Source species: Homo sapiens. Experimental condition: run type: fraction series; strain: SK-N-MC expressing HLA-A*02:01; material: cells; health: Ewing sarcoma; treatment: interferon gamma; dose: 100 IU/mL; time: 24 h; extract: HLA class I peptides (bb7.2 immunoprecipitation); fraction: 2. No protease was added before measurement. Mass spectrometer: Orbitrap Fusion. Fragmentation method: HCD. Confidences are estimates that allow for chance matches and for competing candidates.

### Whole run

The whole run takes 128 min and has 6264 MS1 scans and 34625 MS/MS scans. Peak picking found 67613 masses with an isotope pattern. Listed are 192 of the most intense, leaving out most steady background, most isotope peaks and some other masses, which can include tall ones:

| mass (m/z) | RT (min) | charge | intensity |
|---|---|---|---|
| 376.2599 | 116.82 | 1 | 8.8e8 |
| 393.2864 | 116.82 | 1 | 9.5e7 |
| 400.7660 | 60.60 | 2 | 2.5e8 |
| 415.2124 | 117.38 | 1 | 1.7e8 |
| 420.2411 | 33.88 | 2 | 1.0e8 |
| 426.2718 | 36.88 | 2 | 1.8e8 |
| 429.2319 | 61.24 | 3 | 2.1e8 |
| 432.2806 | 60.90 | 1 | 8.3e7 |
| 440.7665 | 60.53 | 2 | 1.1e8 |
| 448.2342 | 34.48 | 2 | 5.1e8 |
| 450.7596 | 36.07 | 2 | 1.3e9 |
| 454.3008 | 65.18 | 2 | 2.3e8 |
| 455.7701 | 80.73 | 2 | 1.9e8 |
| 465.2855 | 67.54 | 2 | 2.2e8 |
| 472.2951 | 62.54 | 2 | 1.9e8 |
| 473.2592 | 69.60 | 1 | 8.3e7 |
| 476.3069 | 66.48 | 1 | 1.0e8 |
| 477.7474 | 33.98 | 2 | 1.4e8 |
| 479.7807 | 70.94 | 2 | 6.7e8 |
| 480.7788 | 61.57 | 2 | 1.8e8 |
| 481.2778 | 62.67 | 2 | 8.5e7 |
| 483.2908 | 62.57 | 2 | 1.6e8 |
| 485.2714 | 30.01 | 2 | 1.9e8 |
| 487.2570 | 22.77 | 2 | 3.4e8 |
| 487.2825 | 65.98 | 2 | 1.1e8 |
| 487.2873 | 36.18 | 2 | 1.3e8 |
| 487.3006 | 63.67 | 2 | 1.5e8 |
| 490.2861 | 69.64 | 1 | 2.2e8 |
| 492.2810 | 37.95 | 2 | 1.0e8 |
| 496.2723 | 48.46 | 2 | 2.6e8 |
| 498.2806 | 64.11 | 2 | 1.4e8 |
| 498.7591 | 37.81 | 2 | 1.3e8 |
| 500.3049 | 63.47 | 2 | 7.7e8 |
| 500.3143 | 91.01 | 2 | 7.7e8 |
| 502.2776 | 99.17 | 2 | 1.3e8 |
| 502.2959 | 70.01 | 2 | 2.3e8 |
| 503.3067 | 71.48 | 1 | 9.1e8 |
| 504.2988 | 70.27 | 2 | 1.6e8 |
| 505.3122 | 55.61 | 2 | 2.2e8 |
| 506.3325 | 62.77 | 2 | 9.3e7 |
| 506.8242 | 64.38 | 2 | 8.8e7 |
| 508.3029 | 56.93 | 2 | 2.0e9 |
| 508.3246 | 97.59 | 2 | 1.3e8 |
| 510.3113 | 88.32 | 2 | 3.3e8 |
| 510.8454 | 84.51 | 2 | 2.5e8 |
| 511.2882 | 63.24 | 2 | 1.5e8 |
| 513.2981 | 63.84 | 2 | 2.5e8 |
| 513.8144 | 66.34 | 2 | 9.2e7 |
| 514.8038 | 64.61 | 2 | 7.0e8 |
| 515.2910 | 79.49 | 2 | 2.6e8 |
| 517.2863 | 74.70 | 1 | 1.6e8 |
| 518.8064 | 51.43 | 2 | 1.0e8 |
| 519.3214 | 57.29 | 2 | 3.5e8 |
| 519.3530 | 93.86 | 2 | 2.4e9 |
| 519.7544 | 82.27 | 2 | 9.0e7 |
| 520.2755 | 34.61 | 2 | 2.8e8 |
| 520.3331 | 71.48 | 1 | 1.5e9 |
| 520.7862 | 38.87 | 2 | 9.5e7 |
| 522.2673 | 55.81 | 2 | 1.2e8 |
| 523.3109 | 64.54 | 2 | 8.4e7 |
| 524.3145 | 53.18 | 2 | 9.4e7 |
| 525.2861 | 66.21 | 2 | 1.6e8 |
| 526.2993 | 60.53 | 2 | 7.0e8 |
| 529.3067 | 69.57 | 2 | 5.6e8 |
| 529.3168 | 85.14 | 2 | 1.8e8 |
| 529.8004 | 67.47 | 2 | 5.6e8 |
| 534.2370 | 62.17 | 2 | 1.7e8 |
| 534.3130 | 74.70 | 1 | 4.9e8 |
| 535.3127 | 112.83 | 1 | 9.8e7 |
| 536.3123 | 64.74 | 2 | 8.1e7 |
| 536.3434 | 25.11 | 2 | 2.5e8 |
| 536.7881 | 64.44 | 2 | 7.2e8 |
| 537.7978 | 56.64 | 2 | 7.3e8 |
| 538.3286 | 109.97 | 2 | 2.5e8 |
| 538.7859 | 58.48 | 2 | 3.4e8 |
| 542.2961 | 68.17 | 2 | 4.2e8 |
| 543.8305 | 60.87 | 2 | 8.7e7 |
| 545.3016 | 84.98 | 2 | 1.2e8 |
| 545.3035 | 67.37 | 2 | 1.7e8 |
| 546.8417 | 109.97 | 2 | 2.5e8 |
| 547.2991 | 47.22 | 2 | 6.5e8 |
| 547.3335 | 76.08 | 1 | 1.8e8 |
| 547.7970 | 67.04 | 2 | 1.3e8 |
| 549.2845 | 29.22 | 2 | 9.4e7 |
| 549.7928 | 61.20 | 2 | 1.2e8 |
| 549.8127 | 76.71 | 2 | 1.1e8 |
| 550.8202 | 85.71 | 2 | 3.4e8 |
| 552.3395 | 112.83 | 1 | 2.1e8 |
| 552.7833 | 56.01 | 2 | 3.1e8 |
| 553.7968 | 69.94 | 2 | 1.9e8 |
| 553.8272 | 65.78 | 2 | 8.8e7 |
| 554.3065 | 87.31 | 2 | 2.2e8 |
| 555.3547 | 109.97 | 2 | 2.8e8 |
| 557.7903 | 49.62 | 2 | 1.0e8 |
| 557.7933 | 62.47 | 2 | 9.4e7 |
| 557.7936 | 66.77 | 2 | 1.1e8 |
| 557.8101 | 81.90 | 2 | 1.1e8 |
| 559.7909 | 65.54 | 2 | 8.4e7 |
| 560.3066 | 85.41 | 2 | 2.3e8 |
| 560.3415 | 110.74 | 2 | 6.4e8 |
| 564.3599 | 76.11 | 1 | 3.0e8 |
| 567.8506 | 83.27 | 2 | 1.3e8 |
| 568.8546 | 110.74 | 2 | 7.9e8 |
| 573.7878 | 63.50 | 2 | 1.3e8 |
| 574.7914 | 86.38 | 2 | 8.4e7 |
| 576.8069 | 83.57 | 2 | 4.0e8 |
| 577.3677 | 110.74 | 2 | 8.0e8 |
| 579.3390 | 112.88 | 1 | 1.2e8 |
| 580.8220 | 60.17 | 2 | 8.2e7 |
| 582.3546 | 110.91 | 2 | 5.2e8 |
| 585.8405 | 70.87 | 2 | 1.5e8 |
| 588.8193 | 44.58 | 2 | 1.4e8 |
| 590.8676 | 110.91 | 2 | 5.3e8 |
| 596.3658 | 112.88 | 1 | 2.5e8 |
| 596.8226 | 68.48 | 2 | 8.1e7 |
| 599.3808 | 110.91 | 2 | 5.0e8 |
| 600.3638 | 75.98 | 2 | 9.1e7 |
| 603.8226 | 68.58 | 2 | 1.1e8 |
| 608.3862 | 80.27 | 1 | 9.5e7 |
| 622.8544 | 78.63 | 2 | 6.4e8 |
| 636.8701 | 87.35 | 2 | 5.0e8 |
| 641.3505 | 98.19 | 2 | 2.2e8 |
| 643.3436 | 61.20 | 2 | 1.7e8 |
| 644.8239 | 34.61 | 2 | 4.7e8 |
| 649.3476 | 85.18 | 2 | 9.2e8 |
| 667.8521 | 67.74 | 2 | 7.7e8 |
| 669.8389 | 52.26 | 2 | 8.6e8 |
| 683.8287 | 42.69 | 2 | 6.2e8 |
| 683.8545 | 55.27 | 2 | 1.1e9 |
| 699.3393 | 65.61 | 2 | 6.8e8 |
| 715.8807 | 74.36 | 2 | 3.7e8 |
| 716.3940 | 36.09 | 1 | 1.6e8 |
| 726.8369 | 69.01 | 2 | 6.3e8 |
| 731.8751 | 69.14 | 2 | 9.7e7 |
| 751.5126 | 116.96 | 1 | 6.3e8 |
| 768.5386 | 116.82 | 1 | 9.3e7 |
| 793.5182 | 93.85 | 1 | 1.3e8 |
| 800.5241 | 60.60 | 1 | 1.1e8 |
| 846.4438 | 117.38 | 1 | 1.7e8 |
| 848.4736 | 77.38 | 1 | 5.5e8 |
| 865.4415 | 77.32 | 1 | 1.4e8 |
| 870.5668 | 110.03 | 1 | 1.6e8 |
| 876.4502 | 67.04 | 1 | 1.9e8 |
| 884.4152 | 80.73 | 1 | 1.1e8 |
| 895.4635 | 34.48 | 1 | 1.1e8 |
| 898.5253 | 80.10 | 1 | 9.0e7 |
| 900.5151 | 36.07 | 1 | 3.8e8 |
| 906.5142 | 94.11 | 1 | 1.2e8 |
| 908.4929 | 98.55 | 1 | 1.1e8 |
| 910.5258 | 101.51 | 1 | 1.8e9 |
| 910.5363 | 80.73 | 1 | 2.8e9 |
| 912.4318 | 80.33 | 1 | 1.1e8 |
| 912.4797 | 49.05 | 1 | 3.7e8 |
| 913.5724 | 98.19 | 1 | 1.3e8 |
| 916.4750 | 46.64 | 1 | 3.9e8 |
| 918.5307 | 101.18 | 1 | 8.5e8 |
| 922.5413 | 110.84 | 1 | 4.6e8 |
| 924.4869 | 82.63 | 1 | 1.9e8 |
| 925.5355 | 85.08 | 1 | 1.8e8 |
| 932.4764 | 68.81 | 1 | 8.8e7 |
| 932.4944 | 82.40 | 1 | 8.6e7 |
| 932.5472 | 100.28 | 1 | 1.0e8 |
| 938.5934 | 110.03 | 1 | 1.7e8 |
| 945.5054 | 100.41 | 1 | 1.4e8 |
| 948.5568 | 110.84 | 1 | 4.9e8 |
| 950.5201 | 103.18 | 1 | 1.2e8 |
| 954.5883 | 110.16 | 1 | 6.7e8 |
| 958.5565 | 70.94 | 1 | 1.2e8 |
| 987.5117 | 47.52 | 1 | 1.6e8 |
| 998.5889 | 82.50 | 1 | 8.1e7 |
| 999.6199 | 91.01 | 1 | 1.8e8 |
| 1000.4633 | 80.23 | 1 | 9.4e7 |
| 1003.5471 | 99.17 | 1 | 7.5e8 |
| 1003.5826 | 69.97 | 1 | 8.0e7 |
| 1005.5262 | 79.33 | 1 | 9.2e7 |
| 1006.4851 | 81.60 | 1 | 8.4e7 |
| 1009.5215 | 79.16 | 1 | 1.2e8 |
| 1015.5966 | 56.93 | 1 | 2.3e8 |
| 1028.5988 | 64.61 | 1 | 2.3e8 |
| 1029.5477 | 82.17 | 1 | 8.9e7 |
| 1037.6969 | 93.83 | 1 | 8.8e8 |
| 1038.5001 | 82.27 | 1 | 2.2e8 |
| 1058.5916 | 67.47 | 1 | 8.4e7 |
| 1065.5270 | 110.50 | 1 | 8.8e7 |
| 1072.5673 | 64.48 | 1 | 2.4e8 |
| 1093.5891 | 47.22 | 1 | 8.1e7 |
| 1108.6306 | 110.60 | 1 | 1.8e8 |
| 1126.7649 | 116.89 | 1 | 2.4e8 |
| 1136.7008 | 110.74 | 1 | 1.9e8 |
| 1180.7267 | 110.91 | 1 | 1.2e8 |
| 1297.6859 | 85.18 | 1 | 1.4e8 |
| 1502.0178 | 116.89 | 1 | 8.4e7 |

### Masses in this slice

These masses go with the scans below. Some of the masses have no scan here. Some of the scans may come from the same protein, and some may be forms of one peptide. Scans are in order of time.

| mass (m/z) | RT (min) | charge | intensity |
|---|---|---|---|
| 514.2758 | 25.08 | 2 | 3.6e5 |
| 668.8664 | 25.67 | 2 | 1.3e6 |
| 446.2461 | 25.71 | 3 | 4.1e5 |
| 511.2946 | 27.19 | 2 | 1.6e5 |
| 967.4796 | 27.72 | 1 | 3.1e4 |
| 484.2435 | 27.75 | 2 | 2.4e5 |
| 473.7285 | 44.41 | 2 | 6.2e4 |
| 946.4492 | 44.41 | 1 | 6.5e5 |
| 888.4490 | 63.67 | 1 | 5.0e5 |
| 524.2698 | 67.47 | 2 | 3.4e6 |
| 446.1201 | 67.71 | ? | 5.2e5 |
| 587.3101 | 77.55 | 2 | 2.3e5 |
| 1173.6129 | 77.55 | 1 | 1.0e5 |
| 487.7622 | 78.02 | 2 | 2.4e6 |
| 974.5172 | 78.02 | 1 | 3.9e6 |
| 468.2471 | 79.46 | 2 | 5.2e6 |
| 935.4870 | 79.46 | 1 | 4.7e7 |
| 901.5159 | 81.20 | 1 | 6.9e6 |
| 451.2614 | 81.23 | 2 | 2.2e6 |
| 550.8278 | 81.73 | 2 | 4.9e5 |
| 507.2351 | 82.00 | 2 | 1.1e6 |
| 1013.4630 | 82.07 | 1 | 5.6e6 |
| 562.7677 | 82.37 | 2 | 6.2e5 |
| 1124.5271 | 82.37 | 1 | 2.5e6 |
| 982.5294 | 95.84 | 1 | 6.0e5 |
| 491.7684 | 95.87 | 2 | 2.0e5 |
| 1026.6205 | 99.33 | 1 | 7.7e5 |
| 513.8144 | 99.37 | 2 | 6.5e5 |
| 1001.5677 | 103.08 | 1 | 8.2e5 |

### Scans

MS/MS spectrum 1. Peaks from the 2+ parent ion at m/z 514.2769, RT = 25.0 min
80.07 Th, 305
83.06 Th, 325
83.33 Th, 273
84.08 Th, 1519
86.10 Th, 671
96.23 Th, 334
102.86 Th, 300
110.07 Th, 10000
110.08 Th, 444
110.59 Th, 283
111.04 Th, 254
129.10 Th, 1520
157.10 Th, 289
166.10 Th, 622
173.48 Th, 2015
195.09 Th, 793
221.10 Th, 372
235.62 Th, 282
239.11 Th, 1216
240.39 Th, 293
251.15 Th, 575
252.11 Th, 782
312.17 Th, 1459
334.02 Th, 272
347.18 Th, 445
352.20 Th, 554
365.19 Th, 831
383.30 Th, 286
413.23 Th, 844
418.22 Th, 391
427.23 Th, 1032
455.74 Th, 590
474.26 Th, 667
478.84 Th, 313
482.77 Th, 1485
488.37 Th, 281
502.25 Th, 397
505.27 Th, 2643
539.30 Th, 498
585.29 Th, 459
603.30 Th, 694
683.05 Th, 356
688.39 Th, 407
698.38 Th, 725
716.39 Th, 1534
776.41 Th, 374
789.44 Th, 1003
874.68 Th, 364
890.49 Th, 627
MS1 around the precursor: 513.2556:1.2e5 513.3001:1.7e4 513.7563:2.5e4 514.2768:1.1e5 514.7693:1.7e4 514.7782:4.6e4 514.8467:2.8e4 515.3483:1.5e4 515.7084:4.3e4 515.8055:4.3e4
What each peak is:
- y3 +HGV, 312.17
- y5 +NI, 539.30
- y7 +LH, 789.44
- y8 +T, 890.49
- b2 +HT, 239.11
- b3 +L, 352.20
- b5 +HN, 603.30
- b6 +I, 716.39
- b7^2+ +H, 427.23
- b8^2+ +G, 455.74
- y2-18, 157.10
- b2-18, 221.10
- b5-18, 585.29
- b6-18, 698.38
- b7-18^2+, 418.22
- a6, 688.39
- precursor-18^2+, 505.27
- int(HG), 195.09
- int(LH), 251.15
- int(HN), 252.11
- int(LHN), 365.19
- int(HNIH), 502.25
- immonium L/I, 86.10
- immonium H, 110.07
ID: HTLHNIHGV (confidence 0.99)
From: Queuine tRNA-ribosyltransferase accessory subunit 2 (QTRT2, Q9H974)

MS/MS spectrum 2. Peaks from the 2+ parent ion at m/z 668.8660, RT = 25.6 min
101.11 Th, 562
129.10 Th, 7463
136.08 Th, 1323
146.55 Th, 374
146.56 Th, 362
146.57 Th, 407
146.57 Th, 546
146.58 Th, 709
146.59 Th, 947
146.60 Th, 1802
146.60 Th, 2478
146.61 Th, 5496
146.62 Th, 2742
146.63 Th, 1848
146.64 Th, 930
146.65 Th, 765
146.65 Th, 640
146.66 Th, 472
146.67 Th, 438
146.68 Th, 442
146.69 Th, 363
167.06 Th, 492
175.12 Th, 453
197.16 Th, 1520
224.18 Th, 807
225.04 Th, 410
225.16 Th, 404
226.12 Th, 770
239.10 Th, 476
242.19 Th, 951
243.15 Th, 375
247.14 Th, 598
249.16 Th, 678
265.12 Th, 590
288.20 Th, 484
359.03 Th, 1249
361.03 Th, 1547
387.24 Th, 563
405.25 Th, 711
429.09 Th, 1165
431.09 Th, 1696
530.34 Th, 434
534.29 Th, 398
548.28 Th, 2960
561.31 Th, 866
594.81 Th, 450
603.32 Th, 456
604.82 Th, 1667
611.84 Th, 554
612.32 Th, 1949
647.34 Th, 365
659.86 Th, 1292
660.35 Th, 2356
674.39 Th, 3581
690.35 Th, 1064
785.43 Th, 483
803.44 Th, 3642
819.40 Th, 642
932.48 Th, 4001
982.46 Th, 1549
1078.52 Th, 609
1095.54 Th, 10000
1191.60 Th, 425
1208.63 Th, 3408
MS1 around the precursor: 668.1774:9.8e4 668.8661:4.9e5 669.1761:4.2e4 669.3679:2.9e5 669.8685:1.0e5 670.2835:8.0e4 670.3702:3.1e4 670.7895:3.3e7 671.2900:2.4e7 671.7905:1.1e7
What each peak is:
- y2 +RL, 288.20
- y4 +NK, 530.34
- y6 +GS, 674.39
- y7 +E, 803.44
- y8 +E, 932.48
- y9 +Y, 1095.54
- y9^2+, 548.28
- y10 +L, 1208.63
- y10^2+, 604.82
- b2 +KL, 242.19
- b3 +Y, 405.25
- b4 +E, 534.29
- b10^2+, 603.32
- y7-18, 785.43
- y9-17, 1078.52
- y10-17, 1191.60
- b2-18, 224.18
- b2-17, 225.16
- b3-18, 387.24
- b10-17^2+, 594.81
- a1, 101.11
- precursor-18^2+, 659.86
- precursor-17^2+, 660.35
- int(NK), 243.15
- immonium Y, 136.08
ID: KLYEEGSNKRL (confidence 0.99)
From: Proteasome subunit alpha type-3 (PSMA3, P25788)

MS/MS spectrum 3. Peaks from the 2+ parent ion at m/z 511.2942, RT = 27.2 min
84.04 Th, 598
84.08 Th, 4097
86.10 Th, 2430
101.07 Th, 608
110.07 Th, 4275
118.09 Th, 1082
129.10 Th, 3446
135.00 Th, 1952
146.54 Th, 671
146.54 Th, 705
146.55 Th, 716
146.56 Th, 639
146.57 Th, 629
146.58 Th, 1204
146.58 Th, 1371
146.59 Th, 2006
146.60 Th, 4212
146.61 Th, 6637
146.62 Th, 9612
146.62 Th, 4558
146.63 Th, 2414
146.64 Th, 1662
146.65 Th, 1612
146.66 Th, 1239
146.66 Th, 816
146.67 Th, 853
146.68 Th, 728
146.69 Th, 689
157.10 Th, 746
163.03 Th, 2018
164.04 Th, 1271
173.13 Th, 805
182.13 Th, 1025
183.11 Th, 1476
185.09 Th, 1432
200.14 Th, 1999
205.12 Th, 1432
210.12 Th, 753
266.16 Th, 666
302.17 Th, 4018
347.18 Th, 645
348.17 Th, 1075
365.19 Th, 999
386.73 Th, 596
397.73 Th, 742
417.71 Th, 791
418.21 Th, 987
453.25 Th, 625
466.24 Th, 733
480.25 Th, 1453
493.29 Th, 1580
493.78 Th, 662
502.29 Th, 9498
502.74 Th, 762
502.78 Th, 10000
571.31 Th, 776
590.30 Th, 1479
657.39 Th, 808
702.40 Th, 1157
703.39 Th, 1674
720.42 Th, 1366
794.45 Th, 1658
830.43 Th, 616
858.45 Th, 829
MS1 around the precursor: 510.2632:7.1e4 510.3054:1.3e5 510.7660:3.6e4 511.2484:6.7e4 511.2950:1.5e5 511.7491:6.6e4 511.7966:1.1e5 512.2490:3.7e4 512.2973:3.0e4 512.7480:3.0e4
What each peak is:
- y1 +V, 118.09
- y2 +S, 205.12
- y3 +P, 302.17
- y6 +KNI, 657.39
- y7 +H, 794.45
- y7^2+, 397.73
- b3 +QVH, 365.19
- b4 +K, 493.29
- b6 +NI, 720.42
- b2-18, 210.12
- b3-18, 347.18
- b3-17, 348.17
- b5-17, 590.30
- b6-18, 702.40
- b6-17, 703.39
- a1, 101.07
- a2, 200.14
- precursor-18^2+, 502.29
- precursor-17^2+, 502.78
- int(PS-28), 157.10
- int(PS), 185.09
- int(HK), 266.16
- immonium Q-17, 84.04
- immonium K-17, 84.08
- immonium L/I, 86.10
- immonium H, 110.07
ID: QVHKNIPSV (confidence 0.99)
From: Large ribosomal subunit protein uL30m (MRPL30, Q8TCC3)

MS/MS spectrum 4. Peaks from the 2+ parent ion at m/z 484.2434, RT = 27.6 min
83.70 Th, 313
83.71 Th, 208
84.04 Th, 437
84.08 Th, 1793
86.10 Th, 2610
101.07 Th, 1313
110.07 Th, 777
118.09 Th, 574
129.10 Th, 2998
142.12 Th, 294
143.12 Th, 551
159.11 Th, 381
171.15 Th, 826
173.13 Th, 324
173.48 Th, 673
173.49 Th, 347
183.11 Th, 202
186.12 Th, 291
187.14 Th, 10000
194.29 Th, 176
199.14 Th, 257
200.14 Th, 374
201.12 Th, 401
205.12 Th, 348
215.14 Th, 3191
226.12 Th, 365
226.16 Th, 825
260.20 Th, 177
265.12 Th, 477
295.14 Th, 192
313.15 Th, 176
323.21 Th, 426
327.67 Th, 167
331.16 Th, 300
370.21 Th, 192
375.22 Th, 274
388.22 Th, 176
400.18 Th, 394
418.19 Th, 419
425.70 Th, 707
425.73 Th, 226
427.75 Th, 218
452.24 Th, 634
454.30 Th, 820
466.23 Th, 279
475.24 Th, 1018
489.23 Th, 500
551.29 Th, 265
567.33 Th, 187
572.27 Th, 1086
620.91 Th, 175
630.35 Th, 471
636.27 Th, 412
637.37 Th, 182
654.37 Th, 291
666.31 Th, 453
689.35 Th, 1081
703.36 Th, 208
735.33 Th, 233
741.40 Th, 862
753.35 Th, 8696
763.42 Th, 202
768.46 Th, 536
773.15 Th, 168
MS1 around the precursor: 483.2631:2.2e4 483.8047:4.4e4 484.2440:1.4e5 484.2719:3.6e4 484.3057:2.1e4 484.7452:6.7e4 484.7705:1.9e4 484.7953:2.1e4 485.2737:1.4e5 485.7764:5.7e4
What each peak is:
- y1 +V, 118.09
- y2 +M(+15.99), 265.12
- y5 +KSA, 551.29
- y6 +D, 666.31
- y7 +S, 753.35
- b2 +TL, 215.14
- b7, 703.36
- b8^2+ +M(+15.99), 425.70
- y2-64, 201.12
- y7-64, 689.35
- y7-18, 735.33
- a2, 187.14
- precursor-64^2+, 452.24
- precursor-18^2+, 475.24
- int(SDK-18), 313.15
- int(SDK), 331.16
- int(SDKS), 418.19
- immonium K-17, 84.08
- immonium L/I, 86.10
ID: TLSDKSAM(+15.99)V (confidence 0.98)
From: Protein MMS22-like (MMS22L, Q6ZRQ5)

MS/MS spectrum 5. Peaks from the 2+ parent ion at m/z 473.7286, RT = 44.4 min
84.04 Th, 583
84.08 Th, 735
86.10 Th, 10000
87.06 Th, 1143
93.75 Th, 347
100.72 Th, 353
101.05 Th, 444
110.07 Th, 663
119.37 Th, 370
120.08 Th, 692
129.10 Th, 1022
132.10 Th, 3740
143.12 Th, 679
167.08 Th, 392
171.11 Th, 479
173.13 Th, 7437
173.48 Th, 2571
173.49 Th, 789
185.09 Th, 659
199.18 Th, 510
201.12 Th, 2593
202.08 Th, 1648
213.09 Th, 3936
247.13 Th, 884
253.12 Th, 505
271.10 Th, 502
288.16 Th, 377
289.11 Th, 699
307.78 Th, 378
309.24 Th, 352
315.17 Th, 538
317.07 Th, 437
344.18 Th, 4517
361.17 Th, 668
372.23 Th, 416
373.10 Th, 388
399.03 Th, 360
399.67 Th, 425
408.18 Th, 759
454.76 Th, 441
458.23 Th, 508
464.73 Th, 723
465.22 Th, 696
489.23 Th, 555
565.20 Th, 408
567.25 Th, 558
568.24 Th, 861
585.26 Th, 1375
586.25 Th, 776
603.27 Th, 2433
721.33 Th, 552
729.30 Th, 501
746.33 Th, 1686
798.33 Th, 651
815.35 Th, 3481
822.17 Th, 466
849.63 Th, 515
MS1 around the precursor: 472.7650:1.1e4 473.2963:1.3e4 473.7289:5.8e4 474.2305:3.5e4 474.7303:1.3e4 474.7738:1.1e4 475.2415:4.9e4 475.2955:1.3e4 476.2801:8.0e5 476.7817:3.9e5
What each peak is:
- y1 +I, 132.10
- y2 +D, 247.13
- y3 +P, 344.18
- y4 +N, 458.23
- y7 +SNS, 746.33
- b2 +SL, 201.12
- b3 +S, 288.16
- b5 +NS, 489.23
- b6 +N, 603.27
- b8 +PD, 815.35
- y7-17, 729.30
- b6-18, 585.26
- b6-17, 586.25
- b8-17, 798.33
- a2, 173.13
- precursor-18^2+, 464.73
- precursor-17^2+, 465.22
- int(PD-28), 185.09
- int(SN), 202.08
- int(PD), 213.09
- int(SNS-18), 271.10
- int(SNS), 289.11
- int(LSN), 315.17
- immonium L/I, 86.10
- immonium N, 87.06
ID: SLSNSNPDI (confidence 0.99)
From: Dedicator of cytokinesis protein 7 (DOCK7, Q96N67)

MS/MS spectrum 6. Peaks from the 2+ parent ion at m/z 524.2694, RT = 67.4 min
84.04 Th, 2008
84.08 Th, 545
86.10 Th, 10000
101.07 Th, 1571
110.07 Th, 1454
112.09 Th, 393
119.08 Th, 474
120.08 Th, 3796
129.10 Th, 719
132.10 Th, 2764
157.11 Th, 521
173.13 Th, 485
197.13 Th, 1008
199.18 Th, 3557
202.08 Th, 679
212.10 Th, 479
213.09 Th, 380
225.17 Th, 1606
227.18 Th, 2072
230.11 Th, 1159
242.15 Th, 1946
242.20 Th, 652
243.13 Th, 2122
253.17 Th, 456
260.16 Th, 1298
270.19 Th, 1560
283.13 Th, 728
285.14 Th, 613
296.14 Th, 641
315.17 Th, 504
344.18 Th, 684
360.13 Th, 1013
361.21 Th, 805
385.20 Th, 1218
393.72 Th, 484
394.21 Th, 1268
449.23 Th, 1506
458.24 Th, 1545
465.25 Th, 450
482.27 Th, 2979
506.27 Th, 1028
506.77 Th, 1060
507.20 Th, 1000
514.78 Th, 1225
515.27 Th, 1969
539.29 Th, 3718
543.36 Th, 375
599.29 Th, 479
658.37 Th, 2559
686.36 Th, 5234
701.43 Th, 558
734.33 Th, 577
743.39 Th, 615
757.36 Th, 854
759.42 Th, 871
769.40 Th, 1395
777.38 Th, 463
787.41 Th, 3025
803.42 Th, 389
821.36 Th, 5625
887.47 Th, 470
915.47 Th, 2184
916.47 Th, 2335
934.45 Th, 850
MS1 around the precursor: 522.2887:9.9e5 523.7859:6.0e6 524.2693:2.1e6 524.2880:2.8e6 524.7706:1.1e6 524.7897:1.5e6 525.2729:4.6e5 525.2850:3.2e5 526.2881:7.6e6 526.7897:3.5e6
What each peak is:
- y3 +HGM(+15.99), 360.13
- y4 +F, 507.20
- y6 +NL, 734.33
- y7 +S, 821.36
- y8 +L, 934.45
- b2 +LL, 227.18
- y3-64, 296.14
- y7-64, 757.36
- a2, 199.18
- int(LSN), 315.17
- immonium L/I, 86.10
- immonium H, 110.07
- immonium F, 120.08
ID: LLSNLFHGM(+15.99) (confidence 0.99)
From: Eukaryotic translation initiation factor 3 subunit M (EIF3M, Q7L2H7)
Probably mixed in: RLPDGFTQL [z=2] - y1 132.10, y2 260.16, b2 270.19, y3 361.21, b4 482.27, b5 539.29, b6 686.36, y7 777.38, b7 787.41, b8 915.47

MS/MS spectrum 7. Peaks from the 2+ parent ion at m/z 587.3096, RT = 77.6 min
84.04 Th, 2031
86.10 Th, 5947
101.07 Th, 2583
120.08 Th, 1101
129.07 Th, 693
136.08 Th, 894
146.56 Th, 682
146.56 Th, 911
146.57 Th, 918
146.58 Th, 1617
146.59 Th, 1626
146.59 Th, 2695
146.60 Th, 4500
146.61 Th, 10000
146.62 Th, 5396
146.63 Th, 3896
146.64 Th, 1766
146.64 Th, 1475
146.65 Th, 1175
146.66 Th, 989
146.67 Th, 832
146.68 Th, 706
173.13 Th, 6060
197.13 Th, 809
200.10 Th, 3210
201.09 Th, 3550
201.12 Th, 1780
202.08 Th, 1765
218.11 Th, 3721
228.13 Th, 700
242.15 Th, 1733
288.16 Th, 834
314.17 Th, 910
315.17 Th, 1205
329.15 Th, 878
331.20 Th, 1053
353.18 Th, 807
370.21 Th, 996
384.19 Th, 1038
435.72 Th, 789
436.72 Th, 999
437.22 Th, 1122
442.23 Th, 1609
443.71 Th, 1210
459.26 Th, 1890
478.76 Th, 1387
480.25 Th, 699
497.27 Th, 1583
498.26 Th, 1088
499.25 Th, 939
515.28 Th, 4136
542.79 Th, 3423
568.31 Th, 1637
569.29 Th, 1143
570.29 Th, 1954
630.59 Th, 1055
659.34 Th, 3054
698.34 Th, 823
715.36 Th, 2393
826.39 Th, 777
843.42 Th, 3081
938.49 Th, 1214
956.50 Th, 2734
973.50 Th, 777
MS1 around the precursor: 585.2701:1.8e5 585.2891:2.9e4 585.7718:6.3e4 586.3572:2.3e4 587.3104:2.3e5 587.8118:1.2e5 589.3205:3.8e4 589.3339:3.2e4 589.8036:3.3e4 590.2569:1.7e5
What each peak is:
- y2 +QA, 218.11
- y3 +L, 331.20
- y4 +Q, 459.26
- y6 +AE, 659.34
- y9 +SNL, 973.50
- b2 +SL, 201.12
- b3 +S, 288.16
- b5 +NL, 515.28
- b7 +AE, 715.36
- b8 +Q, 843.42
- b9 +L, 956.50
- y2-18, 200.10
- y2-17, 201.09
- y3-17, 314.17
- y4-17, 442.23
- y5-18, 570.29
- b4-18, 384.19
- b5-18, 497.27
- b5-17, 498.26
- b6-18, 568.31
- b6-17, 569.29
- b7-17, 698.34
- b8-17, 826.39
- b9-18, 938.49
- a2, 173.13
- int(SN), 202.08
- int(NL), 228.13
- int(QL), 242.15
- int(LSN), 315.17
- int(AEQ), 329.15
- int(QLQ), 370.21
- int(EQLQ), 499.25
- immonium E-18, 84.04
- immonium L/I, 86.10
- immonium Q, 101.07
ID: SLSNLAEQLQA (confidence 0.99)
From: AFG2-interacting ribosome maturation factor (AIRIM, Q9NX04)

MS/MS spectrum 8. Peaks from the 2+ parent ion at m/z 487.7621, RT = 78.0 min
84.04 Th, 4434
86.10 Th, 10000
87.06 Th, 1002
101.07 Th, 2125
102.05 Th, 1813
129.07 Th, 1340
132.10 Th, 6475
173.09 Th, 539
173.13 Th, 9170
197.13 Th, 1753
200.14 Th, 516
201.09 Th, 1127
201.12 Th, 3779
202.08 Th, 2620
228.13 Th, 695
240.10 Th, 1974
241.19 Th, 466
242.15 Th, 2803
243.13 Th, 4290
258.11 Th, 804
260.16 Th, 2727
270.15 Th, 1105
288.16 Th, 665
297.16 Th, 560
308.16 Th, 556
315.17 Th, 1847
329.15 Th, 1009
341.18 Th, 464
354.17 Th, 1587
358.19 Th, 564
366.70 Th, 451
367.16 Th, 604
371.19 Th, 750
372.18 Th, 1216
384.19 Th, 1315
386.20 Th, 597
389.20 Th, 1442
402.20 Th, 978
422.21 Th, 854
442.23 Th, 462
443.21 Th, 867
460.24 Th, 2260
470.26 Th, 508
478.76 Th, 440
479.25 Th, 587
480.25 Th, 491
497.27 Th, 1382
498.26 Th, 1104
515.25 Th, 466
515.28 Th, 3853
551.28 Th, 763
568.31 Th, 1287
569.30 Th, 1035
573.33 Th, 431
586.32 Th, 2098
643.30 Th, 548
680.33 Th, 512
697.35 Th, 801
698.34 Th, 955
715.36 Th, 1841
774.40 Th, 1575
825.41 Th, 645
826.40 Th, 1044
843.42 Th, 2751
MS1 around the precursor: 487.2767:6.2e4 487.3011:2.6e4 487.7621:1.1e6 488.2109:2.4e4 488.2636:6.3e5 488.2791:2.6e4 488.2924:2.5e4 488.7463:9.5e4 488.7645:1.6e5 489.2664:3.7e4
Compared with scan 7, the neutral mass is about 199.10 Da lighter. Shared peaks include that scan's b2, b3, b5, b7 and b8. Shifted by that mass: that scan's y3 to 132.10 (y1 here), y4 to 260.16 (y2 here), y6 to 460.24 (y4 here), y9 to 774.40 (y7 here).
What each peak is:
- y1 +L, 132.10
- y2 +Q, 260.16
- y3 +E, 389.20
- y4 +A, 460.24
- y5 +L, 573.33
- y7 +SN, 774.40
- b2 +SL, 201.12
- b3 +S, 288.16
- b4 +N, 402.20
- b5 +L, 515.28
- b6 +A, 586.32
- b7 +E, 715.36
- b8 +Q, 843.42
- y2-18, 242.15
- y2-17, 243.13
- y3-18, 371.19
- y3-17, 372.18
- y4-18, 442.23
- y4-17, 443.21
- b3-18, 270.15
- b4-18, 384.19
- b5-18, 497.27
- b5-17, 498.26
- b6-18, 568.31
- b6-17, 569.30
- b7-18, 697.35
- b7-17, 698.34
- b8-18, 825.41
- b8-17, 826.40
- a2, 173.13
- precursor-18^2+, 478.76
- precursor-17^2+, 479.25
- int(AE-28), 173.09
- int(NL-28), 200.14
- int(AE), 201.09
- int(SN), 202.08
- int(NL), 228.13
- int(EQ-18), 240.10
- int(EQ), 258.11
- int(LSN-18), 297.16
- int(LSN), 315.17
- int(AEQ), 329.15
- int(SNLA), 386.20
- immonium E-18, 84.04
- immonium L/I, 86.10
- immonium N, 87.06
- immonium Q, 101.07
- immonium E, 102.05
ID: SLSNLAEQL (confidence 0.99)
From: AFG2-interacting ribosome maturation factor (AIRIM, Q9NX04)

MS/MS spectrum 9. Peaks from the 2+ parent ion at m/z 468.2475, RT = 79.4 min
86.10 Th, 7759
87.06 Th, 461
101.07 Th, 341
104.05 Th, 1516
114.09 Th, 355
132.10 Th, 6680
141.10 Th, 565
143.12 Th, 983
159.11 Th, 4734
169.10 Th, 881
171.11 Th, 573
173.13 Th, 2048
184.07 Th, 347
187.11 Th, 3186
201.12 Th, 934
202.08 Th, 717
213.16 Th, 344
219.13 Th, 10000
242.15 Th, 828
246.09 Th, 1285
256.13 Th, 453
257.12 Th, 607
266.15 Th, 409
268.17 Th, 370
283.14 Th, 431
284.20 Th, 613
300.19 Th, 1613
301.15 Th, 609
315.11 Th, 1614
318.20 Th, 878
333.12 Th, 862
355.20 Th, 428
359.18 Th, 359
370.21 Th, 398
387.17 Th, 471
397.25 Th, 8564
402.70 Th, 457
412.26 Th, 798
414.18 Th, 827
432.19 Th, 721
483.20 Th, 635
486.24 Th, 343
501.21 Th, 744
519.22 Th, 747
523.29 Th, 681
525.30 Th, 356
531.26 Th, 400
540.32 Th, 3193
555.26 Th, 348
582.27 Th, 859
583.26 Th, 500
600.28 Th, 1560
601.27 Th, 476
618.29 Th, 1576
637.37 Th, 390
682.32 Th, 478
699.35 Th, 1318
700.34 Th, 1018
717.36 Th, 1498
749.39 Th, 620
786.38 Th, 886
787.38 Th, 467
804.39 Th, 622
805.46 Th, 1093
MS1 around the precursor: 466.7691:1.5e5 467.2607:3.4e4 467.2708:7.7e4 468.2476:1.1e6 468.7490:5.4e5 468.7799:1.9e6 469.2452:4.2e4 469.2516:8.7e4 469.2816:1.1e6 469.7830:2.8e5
What each peak is:
- y1 +L, 132.10
- y2 +S, 219.13
- y3 +V, 318.20
- y7, 749.39
- b2 +SV, 187.11
- b4 +MN, 432.19
- b5 +S, 519.22
- b6 +V, 618.29
- b7 +V, 717.36
- b8 +S, 804.39
- y1-18, 114.09
- y2-18, 201.12
- y3-18, 300.19
- b2-18, 169.10
- b4-18, 414.18
- b5-18, 501.21
- b6-18, 600.28
- b7-18, 699.35
- b7-17, 700.34
- b8-18, 786.38
- a2, 159.11
- int(NS-18), 184.07
- int(NS), 202.08
- int(MN), 246.09
- int(NSV-18), 283.14
- int(NSV), 301.15
- int(MNS-18), 315.11
- int(MNS), 333.12
- immonium L/I, 86.10
- immonium N, 87.06
- immonium M, 104.05
ID: SVMNSVVSL (confidence 0.98)
From: Eukaryotic translation initiation factor 3 subunit M (EIF3M, Q7L2H7)
Probably mixed in: GLLQQPPAL [z=2] - b2 171.11, b3 284.20, y4 397.25, b4 412.26, y5 525.30, b5 540.32, b6 637.37, b8 805.46

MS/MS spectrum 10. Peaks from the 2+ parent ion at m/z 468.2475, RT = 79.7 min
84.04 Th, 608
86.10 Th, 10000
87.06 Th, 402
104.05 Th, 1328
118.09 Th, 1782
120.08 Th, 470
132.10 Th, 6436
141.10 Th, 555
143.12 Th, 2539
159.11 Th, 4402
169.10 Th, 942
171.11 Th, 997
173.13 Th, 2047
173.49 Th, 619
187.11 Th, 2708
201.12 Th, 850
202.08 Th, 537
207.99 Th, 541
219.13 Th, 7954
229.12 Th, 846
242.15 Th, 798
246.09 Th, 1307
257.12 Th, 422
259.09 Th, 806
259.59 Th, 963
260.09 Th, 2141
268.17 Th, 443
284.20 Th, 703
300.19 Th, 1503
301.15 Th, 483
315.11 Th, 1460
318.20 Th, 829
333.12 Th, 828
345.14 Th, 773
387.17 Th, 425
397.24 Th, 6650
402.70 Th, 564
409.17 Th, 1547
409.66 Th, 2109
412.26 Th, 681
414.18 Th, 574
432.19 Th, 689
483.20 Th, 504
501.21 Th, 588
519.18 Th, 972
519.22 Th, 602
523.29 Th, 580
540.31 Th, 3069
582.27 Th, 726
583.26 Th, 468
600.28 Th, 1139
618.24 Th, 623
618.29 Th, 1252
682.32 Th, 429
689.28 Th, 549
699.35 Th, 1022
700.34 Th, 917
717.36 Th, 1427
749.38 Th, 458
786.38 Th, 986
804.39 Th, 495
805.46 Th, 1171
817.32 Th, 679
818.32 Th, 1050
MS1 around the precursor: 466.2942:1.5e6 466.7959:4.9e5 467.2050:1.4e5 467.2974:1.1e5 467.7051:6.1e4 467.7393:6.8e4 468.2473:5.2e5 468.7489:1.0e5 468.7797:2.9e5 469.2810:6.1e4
Same precursor as scan 9 and at about the same time. Recurring here: scan 9's b5, b6, b7, b8, y1, y2, y3 and y7.
What each peak is:
- y1 +L, 132.10
- y2 +S, 219.13
- y3 +V, 318.20
- y7, 749.38
- b2 +SV, 187.11
- b4 +MN, 432.19
- b5 +S, 519.22
- b6 +V, 618.29
- b7 +V, 717.36
- b8 +S, 804.39
- y2-18, 201.12
- y3-18, 300.19
- b2-18, 169.10
- b4-18, 414.18
- b5-18, 501.21
- b6-18, 600.28
- b7-18, 699.35
- b7-17, 700.34
- b8-18, 786.38
- a2, 159.11
- int(NS), 202.08
- int(MN), 246.09
- int(NSV), 301.15
- int(MNS-18), 315.11
- int(MNS), 333.12
- immonium L/I, 86.10
- immonium N, 87.06
- immonium M, 104.05
ID: SVMNSVVSL (confidence 0.99)
From: Eukaryotic translation initiation factor 3 subunit M (EIF3M, Q7L2H7)
Probably mixed in: GLLQQPPAL [z=2] - b2 171.11, b3 284.20, y4 397.24, b4 412.26, b5 540.31, b8 805.46

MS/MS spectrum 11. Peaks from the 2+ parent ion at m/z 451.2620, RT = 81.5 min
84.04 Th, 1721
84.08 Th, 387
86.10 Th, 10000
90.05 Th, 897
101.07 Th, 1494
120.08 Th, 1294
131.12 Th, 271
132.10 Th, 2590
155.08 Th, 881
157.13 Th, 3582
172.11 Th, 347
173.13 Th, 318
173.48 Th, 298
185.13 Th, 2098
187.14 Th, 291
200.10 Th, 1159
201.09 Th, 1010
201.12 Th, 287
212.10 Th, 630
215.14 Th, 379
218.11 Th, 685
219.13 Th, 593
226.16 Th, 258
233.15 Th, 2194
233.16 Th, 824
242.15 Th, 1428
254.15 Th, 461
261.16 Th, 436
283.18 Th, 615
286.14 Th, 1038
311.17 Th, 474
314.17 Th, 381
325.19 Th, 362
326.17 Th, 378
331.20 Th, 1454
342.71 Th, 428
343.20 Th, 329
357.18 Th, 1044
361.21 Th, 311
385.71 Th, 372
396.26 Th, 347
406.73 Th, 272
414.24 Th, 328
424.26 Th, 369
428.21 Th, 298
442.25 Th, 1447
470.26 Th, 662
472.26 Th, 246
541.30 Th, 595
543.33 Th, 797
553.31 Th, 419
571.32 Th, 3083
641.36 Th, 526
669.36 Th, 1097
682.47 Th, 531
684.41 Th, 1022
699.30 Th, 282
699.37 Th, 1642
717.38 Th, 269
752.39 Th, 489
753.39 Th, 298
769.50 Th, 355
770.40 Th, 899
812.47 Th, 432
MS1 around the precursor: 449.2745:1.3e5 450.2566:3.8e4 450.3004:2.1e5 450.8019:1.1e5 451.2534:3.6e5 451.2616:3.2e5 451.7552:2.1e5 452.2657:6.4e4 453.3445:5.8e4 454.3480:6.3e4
What each peak is:
- y1 +A, 90.05
- y2 +Q, 218.11
- y3 +L, 331.20
- y7, 641.36
- b2 +FL, 261.16
- b5 +GPG, 472.26
- b6 +V, 571.32
- b7 +L, 684.41
- b8 +Q, 812.47
- y2-18, 200.10
- y2-17, 201.09
- y3-17, 314.17
- y5-17, 470.26
- b6-18, 553.31
- a2, 233.16
- a6, 543.33
- int(GP), 155.08
- int(GPG), 212.10
- int(PGV), 254.15
- int(GPGV), 311.17
- int(LGPG), 325.19
- immonium Q-17, 84.04
- immonium L/I, 86.10
- immonium Q, 101.07
- immonium F, 120.08
ID: FLGPGVLQA (confidence 0.90)
From: ATP synthase peripheral stalk subunit b, mitochondrial (ATP5PB, P24539)
Probably mixed in: ALGDLAQTL [z=2] - y1 132.10, b2 185.13, y2 233.15, b3 242.15, b4 357.18, y3 361.21, b6 541.30, b7 669.36, y7 717.38, b8 770.40

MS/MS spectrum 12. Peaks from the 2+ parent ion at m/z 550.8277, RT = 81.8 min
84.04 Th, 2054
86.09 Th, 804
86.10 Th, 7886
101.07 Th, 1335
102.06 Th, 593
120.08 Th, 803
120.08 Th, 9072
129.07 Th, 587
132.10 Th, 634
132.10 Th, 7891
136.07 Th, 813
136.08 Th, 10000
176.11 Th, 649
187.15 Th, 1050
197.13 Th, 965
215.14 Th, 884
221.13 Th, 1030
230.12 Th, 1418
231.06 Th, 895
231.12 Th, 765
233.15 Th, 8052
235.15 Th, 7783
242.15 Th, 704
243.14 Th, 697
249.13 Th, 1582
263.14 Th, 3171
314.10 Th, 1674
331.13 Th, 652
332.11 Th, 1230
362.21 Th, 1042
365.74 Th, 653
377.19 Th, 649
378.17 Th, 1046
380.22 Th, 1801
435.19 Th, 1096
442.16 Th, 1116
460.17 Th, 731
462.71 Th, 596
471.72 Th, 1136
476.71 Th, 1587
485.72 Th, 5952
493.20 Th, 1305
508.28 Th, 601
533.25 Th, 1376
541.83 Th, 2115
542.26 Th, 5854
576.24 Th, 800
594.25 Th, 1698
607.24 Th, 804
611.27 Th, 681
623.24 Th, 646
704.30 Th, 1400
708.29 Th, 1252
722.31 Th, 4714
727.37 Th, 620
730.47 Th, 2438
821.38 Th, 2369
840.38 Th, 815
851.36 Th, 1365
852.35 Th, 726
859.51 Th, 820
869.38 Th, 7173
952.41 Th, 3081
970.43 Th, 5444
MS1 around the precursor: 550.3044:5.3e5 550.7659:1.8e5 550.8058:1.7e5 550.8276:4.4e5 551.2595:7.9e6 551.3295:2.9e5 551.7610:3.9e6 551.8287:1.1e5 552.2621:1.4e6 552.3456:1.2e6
What each peak is:
- y1 +L, 132.10
- y6, 730.47
- y6^2+, 365.74
- y7 +E, 859.51
- b2 +QL, 242.15
- a1, 101.07
- precursor-18^2+, 541.83
- immonium E-18, 84.04
- immonium L/I, 86.10
- immonium E, 102.06
- immonium F, 120.08
ID: QLEPVVRFL (confidence 0.85); else other (confidence 0.15)
From: Dedicator of cytokinesis protein 7 (DOCK7, Q96N67)

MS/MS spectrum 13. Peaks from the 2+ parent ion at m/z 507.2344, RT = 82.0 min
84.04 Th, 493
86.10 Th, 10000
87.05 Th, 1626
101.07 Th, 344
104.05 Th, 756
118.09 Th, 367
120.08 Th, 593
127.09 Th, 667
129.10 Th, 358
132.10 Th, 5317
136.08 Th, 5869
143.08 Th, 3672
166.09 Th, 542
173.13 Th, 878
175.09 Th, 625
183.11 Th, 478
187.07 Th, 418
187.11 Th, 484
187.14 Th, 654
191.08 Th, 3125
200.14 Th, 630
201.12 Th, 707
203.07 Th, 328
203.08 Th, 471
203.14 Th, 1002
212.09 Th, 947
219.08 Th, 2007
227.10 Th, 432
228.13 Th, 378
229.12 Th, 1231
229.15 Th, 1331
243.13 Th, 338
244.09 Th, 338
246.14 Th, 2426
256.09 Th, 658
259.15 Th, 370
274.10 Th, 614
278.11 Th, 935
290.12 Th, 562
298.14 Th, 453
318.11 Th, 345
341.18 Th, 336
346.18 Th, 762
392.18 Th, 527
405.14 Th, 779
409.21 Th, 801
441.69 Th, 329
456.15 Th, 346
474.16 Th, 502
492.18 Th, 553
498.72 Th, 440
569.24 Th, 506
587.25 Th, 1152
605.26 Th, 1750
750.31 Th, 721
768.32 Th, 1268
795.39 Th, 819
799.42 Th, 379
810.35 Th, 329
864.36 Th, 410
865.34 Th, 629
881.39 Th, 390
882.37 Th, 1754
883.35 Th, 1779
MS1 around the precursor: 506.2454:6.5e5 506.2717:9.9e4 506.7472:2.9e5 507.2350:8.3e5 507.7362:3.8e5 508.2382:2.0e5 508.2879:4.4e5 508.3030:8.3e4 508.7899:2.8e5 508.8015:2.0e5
What each peak is:
- y1 +I, 132.10
- y2 +N, 246.14
- y3 +Y, 409.21
- y7, 795.39
- b2 +SM, 219.08
- b3 +A, 290.12
- b4 +D, 405.14
- b5 +S, 492.18
- b6 +L, 605.26
- b7 +Y, 768.32
- b8 +N, 882.37
- y2-18, 228.13
- y2-17, 229.12
- y3-17, 392.18
- b5-18, 474.16
- b6-18, 587.25
- b7-18, 750.31
- b8-18, 864.36
- b8-17, 865.34
- a2, 191.08
- precursor-17^2+, 498.72
- int(SL-28), 173.13
- int(MA-28), 175.09
- int(SL-18), 183.11
- int(AD), 187.07
- int(SL), 201.12
- int(DS), 203.07
- int(MA), 203.08
- int(ADS-18), 256.09
- int(ADS), 274.10
- int(YN), 278.11
- int(MAD), 318.11
- immonium L/I, 86.10
- immonium N, 87.05
- immonium M, 104.05
- immonium Y, 136.08
ID: SMADSLYNI (confidence 0.99)
From: Calmodulin-regulated spectrin-associated protein 1 (CAMSAP1, Q5T5Y3)

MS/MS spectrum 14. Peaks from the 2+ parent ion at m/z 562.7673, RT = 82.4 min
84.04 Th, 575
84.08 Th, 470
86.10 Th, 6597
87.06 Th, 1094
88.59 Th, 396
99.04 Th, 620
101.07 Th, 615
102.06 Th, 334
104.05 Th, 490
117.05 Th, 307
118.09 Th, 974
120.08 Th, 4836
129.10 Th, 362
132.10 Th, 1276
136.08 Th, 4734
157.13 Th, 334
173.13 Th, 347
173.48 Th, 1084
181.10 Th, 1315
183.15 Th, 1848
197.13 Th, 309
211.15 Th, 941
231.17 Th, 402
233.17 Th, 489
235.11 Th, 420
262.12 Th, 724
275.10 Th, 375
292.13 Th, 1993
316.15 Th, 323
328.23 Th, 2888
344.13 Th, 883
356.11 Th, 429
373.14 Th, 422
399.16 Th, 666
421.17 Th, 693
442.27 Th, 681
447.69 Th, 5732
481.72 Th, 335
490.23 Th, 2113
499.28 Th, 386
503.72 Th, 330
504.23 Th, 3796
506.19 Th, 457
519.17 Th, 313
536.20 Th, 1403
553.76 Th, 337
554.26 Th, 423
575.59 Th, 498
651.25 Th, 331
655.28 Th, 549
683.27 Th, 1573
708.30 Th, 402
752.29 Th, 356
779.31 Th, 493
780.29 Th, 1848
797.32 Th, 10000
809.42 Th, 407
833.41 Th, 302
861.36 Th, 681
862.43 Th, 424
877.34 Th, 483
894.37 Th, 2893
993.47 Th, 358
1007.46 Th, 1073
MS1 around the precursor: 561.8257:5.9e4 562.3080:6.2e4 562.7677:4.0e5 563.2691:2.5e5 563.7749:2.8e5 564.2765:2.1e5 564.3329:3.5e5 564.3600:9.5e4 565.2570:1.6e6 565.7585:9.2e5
What each peak is:
- y1 +V, 118.09
- y2 +L, 231.17
- y3 +P, 328.23
- y4 +N, 442.27
- y7 +EDF, 833.41
- b2 +YQ, 292.13
- b3 +E, 421.17
- b4 +D, 536.20
- b5 +F, 683.27
- b6 +N, 797.32
- b7 +P, 894.37
- b8 +L, 1007.46
- b2-17, 275.10
- b4-17, 519.17
- b6-18, 779.31
- b6-17, 780.29
- b7-17, 877.34
- a5, 655.28
- precursor-18^2+, 553.76
- precursor-17^2+, 554.26
- int(PL-28), 183.15
- int(PL), 211.15
- int(FN), 262.12
- int(QED), 373.14
- int(EDFN), 506.19
- immonium E-18, 84.04
- immonium L/I, 86.10
- immonium N, 87.06
- immonium Q, 101.07
- immonium E, 102.06
- immonium F, 120.08
- immonium Y, 136.08
ID: YQEDFNPLV (confidence 0.99)
From: Queuine tRNA-ribosyltransferase accessory subunit 2 (QTRT2, Q9H974)

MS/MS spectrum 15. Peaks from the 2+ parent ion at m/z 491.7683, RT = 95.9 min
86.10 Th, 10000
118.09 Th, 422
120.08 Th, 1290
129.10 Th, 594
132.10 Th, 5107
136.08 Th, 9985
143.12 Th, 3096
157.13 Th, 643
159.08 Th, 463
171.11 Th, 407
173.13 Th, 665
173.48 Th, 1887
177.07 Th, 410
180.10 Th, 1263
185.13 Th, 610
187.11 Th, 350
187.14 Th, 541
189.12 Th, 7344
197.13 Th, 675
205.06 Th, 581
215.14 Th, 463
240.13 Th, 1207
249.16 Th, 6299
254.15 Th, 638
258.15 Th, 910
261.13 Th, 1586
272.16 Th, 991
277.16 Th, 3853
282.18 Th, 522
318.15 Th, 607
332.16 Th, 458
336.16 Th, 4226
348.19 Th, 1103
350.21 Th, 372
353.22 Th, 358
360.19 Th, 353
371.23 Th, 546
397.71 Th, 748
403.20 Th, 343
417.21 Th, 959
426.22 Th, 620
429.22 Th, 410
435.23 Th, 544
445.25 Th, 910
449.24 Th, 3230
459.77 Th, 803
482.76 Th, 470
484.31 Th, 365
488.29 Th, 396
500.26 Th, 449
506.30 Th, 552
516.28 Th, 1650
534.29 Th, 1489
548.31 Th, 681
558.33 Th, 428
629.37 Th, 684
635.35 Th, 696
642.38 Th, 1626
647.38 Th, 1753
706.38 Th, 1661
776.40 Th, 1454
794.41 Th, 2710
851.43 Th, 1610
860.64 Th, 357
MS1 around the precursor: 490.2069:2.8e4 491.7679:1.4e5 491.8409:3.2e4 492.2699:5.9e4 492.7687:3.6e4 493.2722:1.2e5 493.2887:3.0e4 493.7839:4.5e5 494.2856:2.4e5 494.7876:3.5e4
What each peak is:
- y1 +L, 132.10
- y2 +G, 189.12
- y3 +M(+15.99), 336.16
- y4 +L, 449.24
- y5 +V, 548.31
- y6 +S, 635.35
- y7 +A, 706.38
- b2 +YL, 277.16
- b3 +A, 348.19
- b4 +S, 435.23
- b5 +V, 534.29
- b6 +L, 647.38
- b7 +M(+15.99), 794.41
- b8 +G, 851.43
- y2-18, 171.11
- y3-64, 272.16
- y3-18, 318.15
- y5-64, 484.31
- y7-64, 642.38
- b4-18, 417.21
- b5-18, 516.28
- b6-18, 629.37
- b7-18, 776.40
- a2, 249.16
- a5, 506.30
- precursor-64^2+, 459.77
- precursor-18^2+, 482.76
- int(LA-28), 157.13
- int(AS), 159.08
- int(M(+15.99)G-28), 177.07
- int(LA), 185.13
- int(SV), 187.11
- int(M(+15.99)G), 205.06
- int(ASV-18), 240.13
- int(ASV), 258.15
- int(LM(+15.99)), 261.13
- int(VLM(+15.99)), 360.19
- int(LASV), 371.23
- immonium L/I, 86.10
- immonium Y, 136.08
ID: YLASVLM(+15.99)GL (confidence 0.99)
From: Palmitoyltransferase ZDHHC4 (ZDHHC4, Q9NPG8)

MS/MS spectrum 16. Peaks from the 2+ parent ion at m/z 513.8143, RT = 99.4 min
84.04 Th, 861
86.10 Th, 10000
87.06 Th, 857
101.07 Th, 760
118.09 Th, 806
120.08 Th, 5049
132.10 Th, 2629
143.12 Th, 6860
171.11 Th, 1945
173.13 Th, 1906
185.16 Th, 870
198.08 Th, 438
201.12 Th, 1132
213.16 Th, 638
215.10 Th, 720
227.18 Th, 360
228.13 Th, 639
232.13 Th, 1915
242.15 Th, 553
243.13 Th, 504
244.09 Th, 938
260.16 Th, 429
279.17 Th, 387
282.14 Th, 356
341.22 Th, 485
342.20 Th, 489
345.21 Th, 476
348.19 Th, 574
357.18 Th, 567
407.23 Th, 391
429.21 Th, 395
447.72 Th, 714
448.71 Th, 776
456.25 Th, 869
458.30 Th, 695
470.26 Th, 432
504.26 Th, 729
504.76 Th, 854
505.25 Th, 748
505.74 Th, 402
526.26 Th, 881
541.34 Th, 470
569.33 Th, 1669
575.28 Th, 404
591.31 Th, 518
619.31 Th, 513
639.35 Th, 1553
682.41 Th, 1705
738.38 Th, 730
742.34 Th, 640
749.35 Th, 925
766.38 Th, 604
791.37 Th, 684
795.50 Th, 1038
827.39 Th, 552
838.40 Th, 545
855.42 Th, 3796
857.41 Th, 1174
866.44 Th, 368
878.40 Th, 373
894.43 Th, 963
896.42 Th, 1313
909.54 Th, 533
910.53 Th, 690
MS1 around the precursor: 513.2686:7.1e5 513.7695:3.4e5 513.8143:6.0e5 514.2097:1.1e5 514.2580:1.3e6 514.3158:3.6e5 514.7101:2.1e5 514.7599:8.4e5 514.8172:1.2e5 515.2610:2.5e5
What each peak is:
- y1 +V, 118.09
- y2 +N, 232.13
- y3 +L, 345.21
- y4 +L, 458.30
- b2 +LV, 213.16
- b3 +Q, 341.22
- b4 +D, 456.25
- b5 +I, 569.33
- b6 +L, 682.41
- b7 +L, 795.50
- b8 +N, 909.54
- y2-17, 215.10
- a2, 185.16
- a5, 541.34
- int(DIL), 342.20
- int(QDI), 357.18
- int(QDIL), 470.26
- immonium Q-17, 84.04
- immonium L/I, 86.10
- immonium N, 87.06
- immonium Q, 101.07
ID: LVQDILLNV (confidence 0.99)
From: AFG2-interacting ribosome maturation factor (AIRIM, Q9NX04)
Probably mixed in: SLFASENFL [z=2] - y1 132.10, b2 201.12, y2 279.17, b3 348.19, b7 749.35, y7 827.39, b8 896.42

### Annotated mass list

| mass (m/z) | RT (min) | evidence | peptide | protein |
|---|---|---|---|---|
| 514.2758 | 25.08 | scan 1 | HTLHNIHGV | QTRT2 |
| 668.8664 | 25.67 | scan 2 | KLYEEGSNKRL | PSMA3 |
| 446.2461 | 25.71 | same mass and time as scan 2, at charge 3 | KLYEEGSNKRL | PSMA3 |
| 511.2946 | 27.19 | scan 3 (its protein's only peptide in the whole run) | QVHKNIPSV | MRPL30 (rests on one peptide) |
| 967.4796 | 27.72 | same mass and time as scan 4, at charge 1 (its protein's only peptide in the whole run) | TLSDKSAM(+15.99)V | MMS22L (rests on one peptide) |
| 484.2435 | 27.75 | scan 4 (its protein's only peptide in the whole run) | TLSDKSAM(+15.99)V | MMS22L (rests on one peptide) |
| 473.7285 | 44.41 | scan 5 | SLSNSNPDI | DOCK7 |
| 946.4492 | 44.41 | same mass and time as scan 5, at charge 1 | SLSNSNPDI | DOCK7 |
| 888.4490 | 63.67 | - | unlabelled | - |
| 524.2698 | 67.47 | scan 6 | LLSNLFHGM(+15.99) | EIF3M |
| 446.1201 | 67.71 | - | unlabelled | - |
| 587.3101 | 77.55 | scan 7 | SLSNLAEQLQA | AIRIM |
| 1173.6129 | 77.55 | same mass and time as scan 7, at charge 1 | SLSNLAEQLQA | AIRIM |
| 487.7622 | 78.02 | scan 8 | SLSNLAEQL | AIRIM |
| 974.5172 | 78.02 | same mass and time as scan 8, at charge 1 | SLSNLAEQL | AIRIM |
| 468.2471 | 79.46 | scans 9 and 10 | SVMNSVVSL | EIF3M |
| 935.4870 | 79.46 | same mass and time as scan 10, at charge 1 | SVMNSVVSL | EIF3M |
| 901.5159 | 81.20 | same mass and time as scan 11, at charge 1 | FLGPGVLQA | ATP5PB |
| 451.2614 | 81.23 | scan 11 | FLGPGVLQA | ATP5PB |
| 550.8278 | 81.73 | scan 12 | QLEPVVRFL | DOCK7 |
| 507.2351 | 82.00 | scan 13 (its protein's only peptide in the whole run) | SMADSLYNI | CAMSAP1 (rests on one peptide) |
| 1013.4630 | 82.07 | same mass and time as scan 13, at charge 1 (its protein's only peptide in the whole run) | SMADSLYNI | CAMSAP1 (rests on one peptide) |
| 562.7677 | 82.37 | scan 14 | YQEDFNPLV | QTRT2 |
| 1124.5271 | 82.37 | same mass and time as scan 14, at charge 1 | YQEDFNPLV | QTRT2 |
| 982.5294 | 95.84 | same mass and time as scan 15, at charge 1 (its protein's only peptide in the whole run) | YLASVLM(+15.99)GL | ZDHHC4 (rests on one peptide) |
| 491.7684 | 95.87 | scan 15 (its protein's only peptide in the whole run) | YLASVLM(+15.99)GL | ZDHHC4 (rests on one peptide) |
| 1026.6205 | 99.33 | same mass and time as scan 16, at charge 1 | LVQDILLNV | AIRIM |
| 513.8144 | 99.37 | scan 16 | LVQDILLNV | AIRIM |
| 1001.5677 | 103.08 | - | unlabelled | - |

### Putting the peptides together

- Scans 1 and 14: 2 peptides of Queuine tRNA-ribosyltransferase accessory subunit 2 (QTRT2, Q9H974). These scans cover residues 48-56 and 340-348 of its 415 residues.
- Scans 5 and 12: 2 peptides of Dedicator of cytokinesis protein 7 (DOCK7, Q96N67). These scans cover residues 781-789 and 896-904 of its 2140 residues.
- Scans 6, 9 and 10: 2 peptides of Eukaryotic translation initiation factor 3 subunit M (EIF3M, Q7L2H7). These scans cover residues 62-70 and 105-113 of its 374 residues.
- Scans 7, 8 and 16: 3 peptides of AFG2-interacting ribosome maturation factor (AIRIM, Q9NX04). These scans cover residues 41-51 and 189-197 of its 203 residues.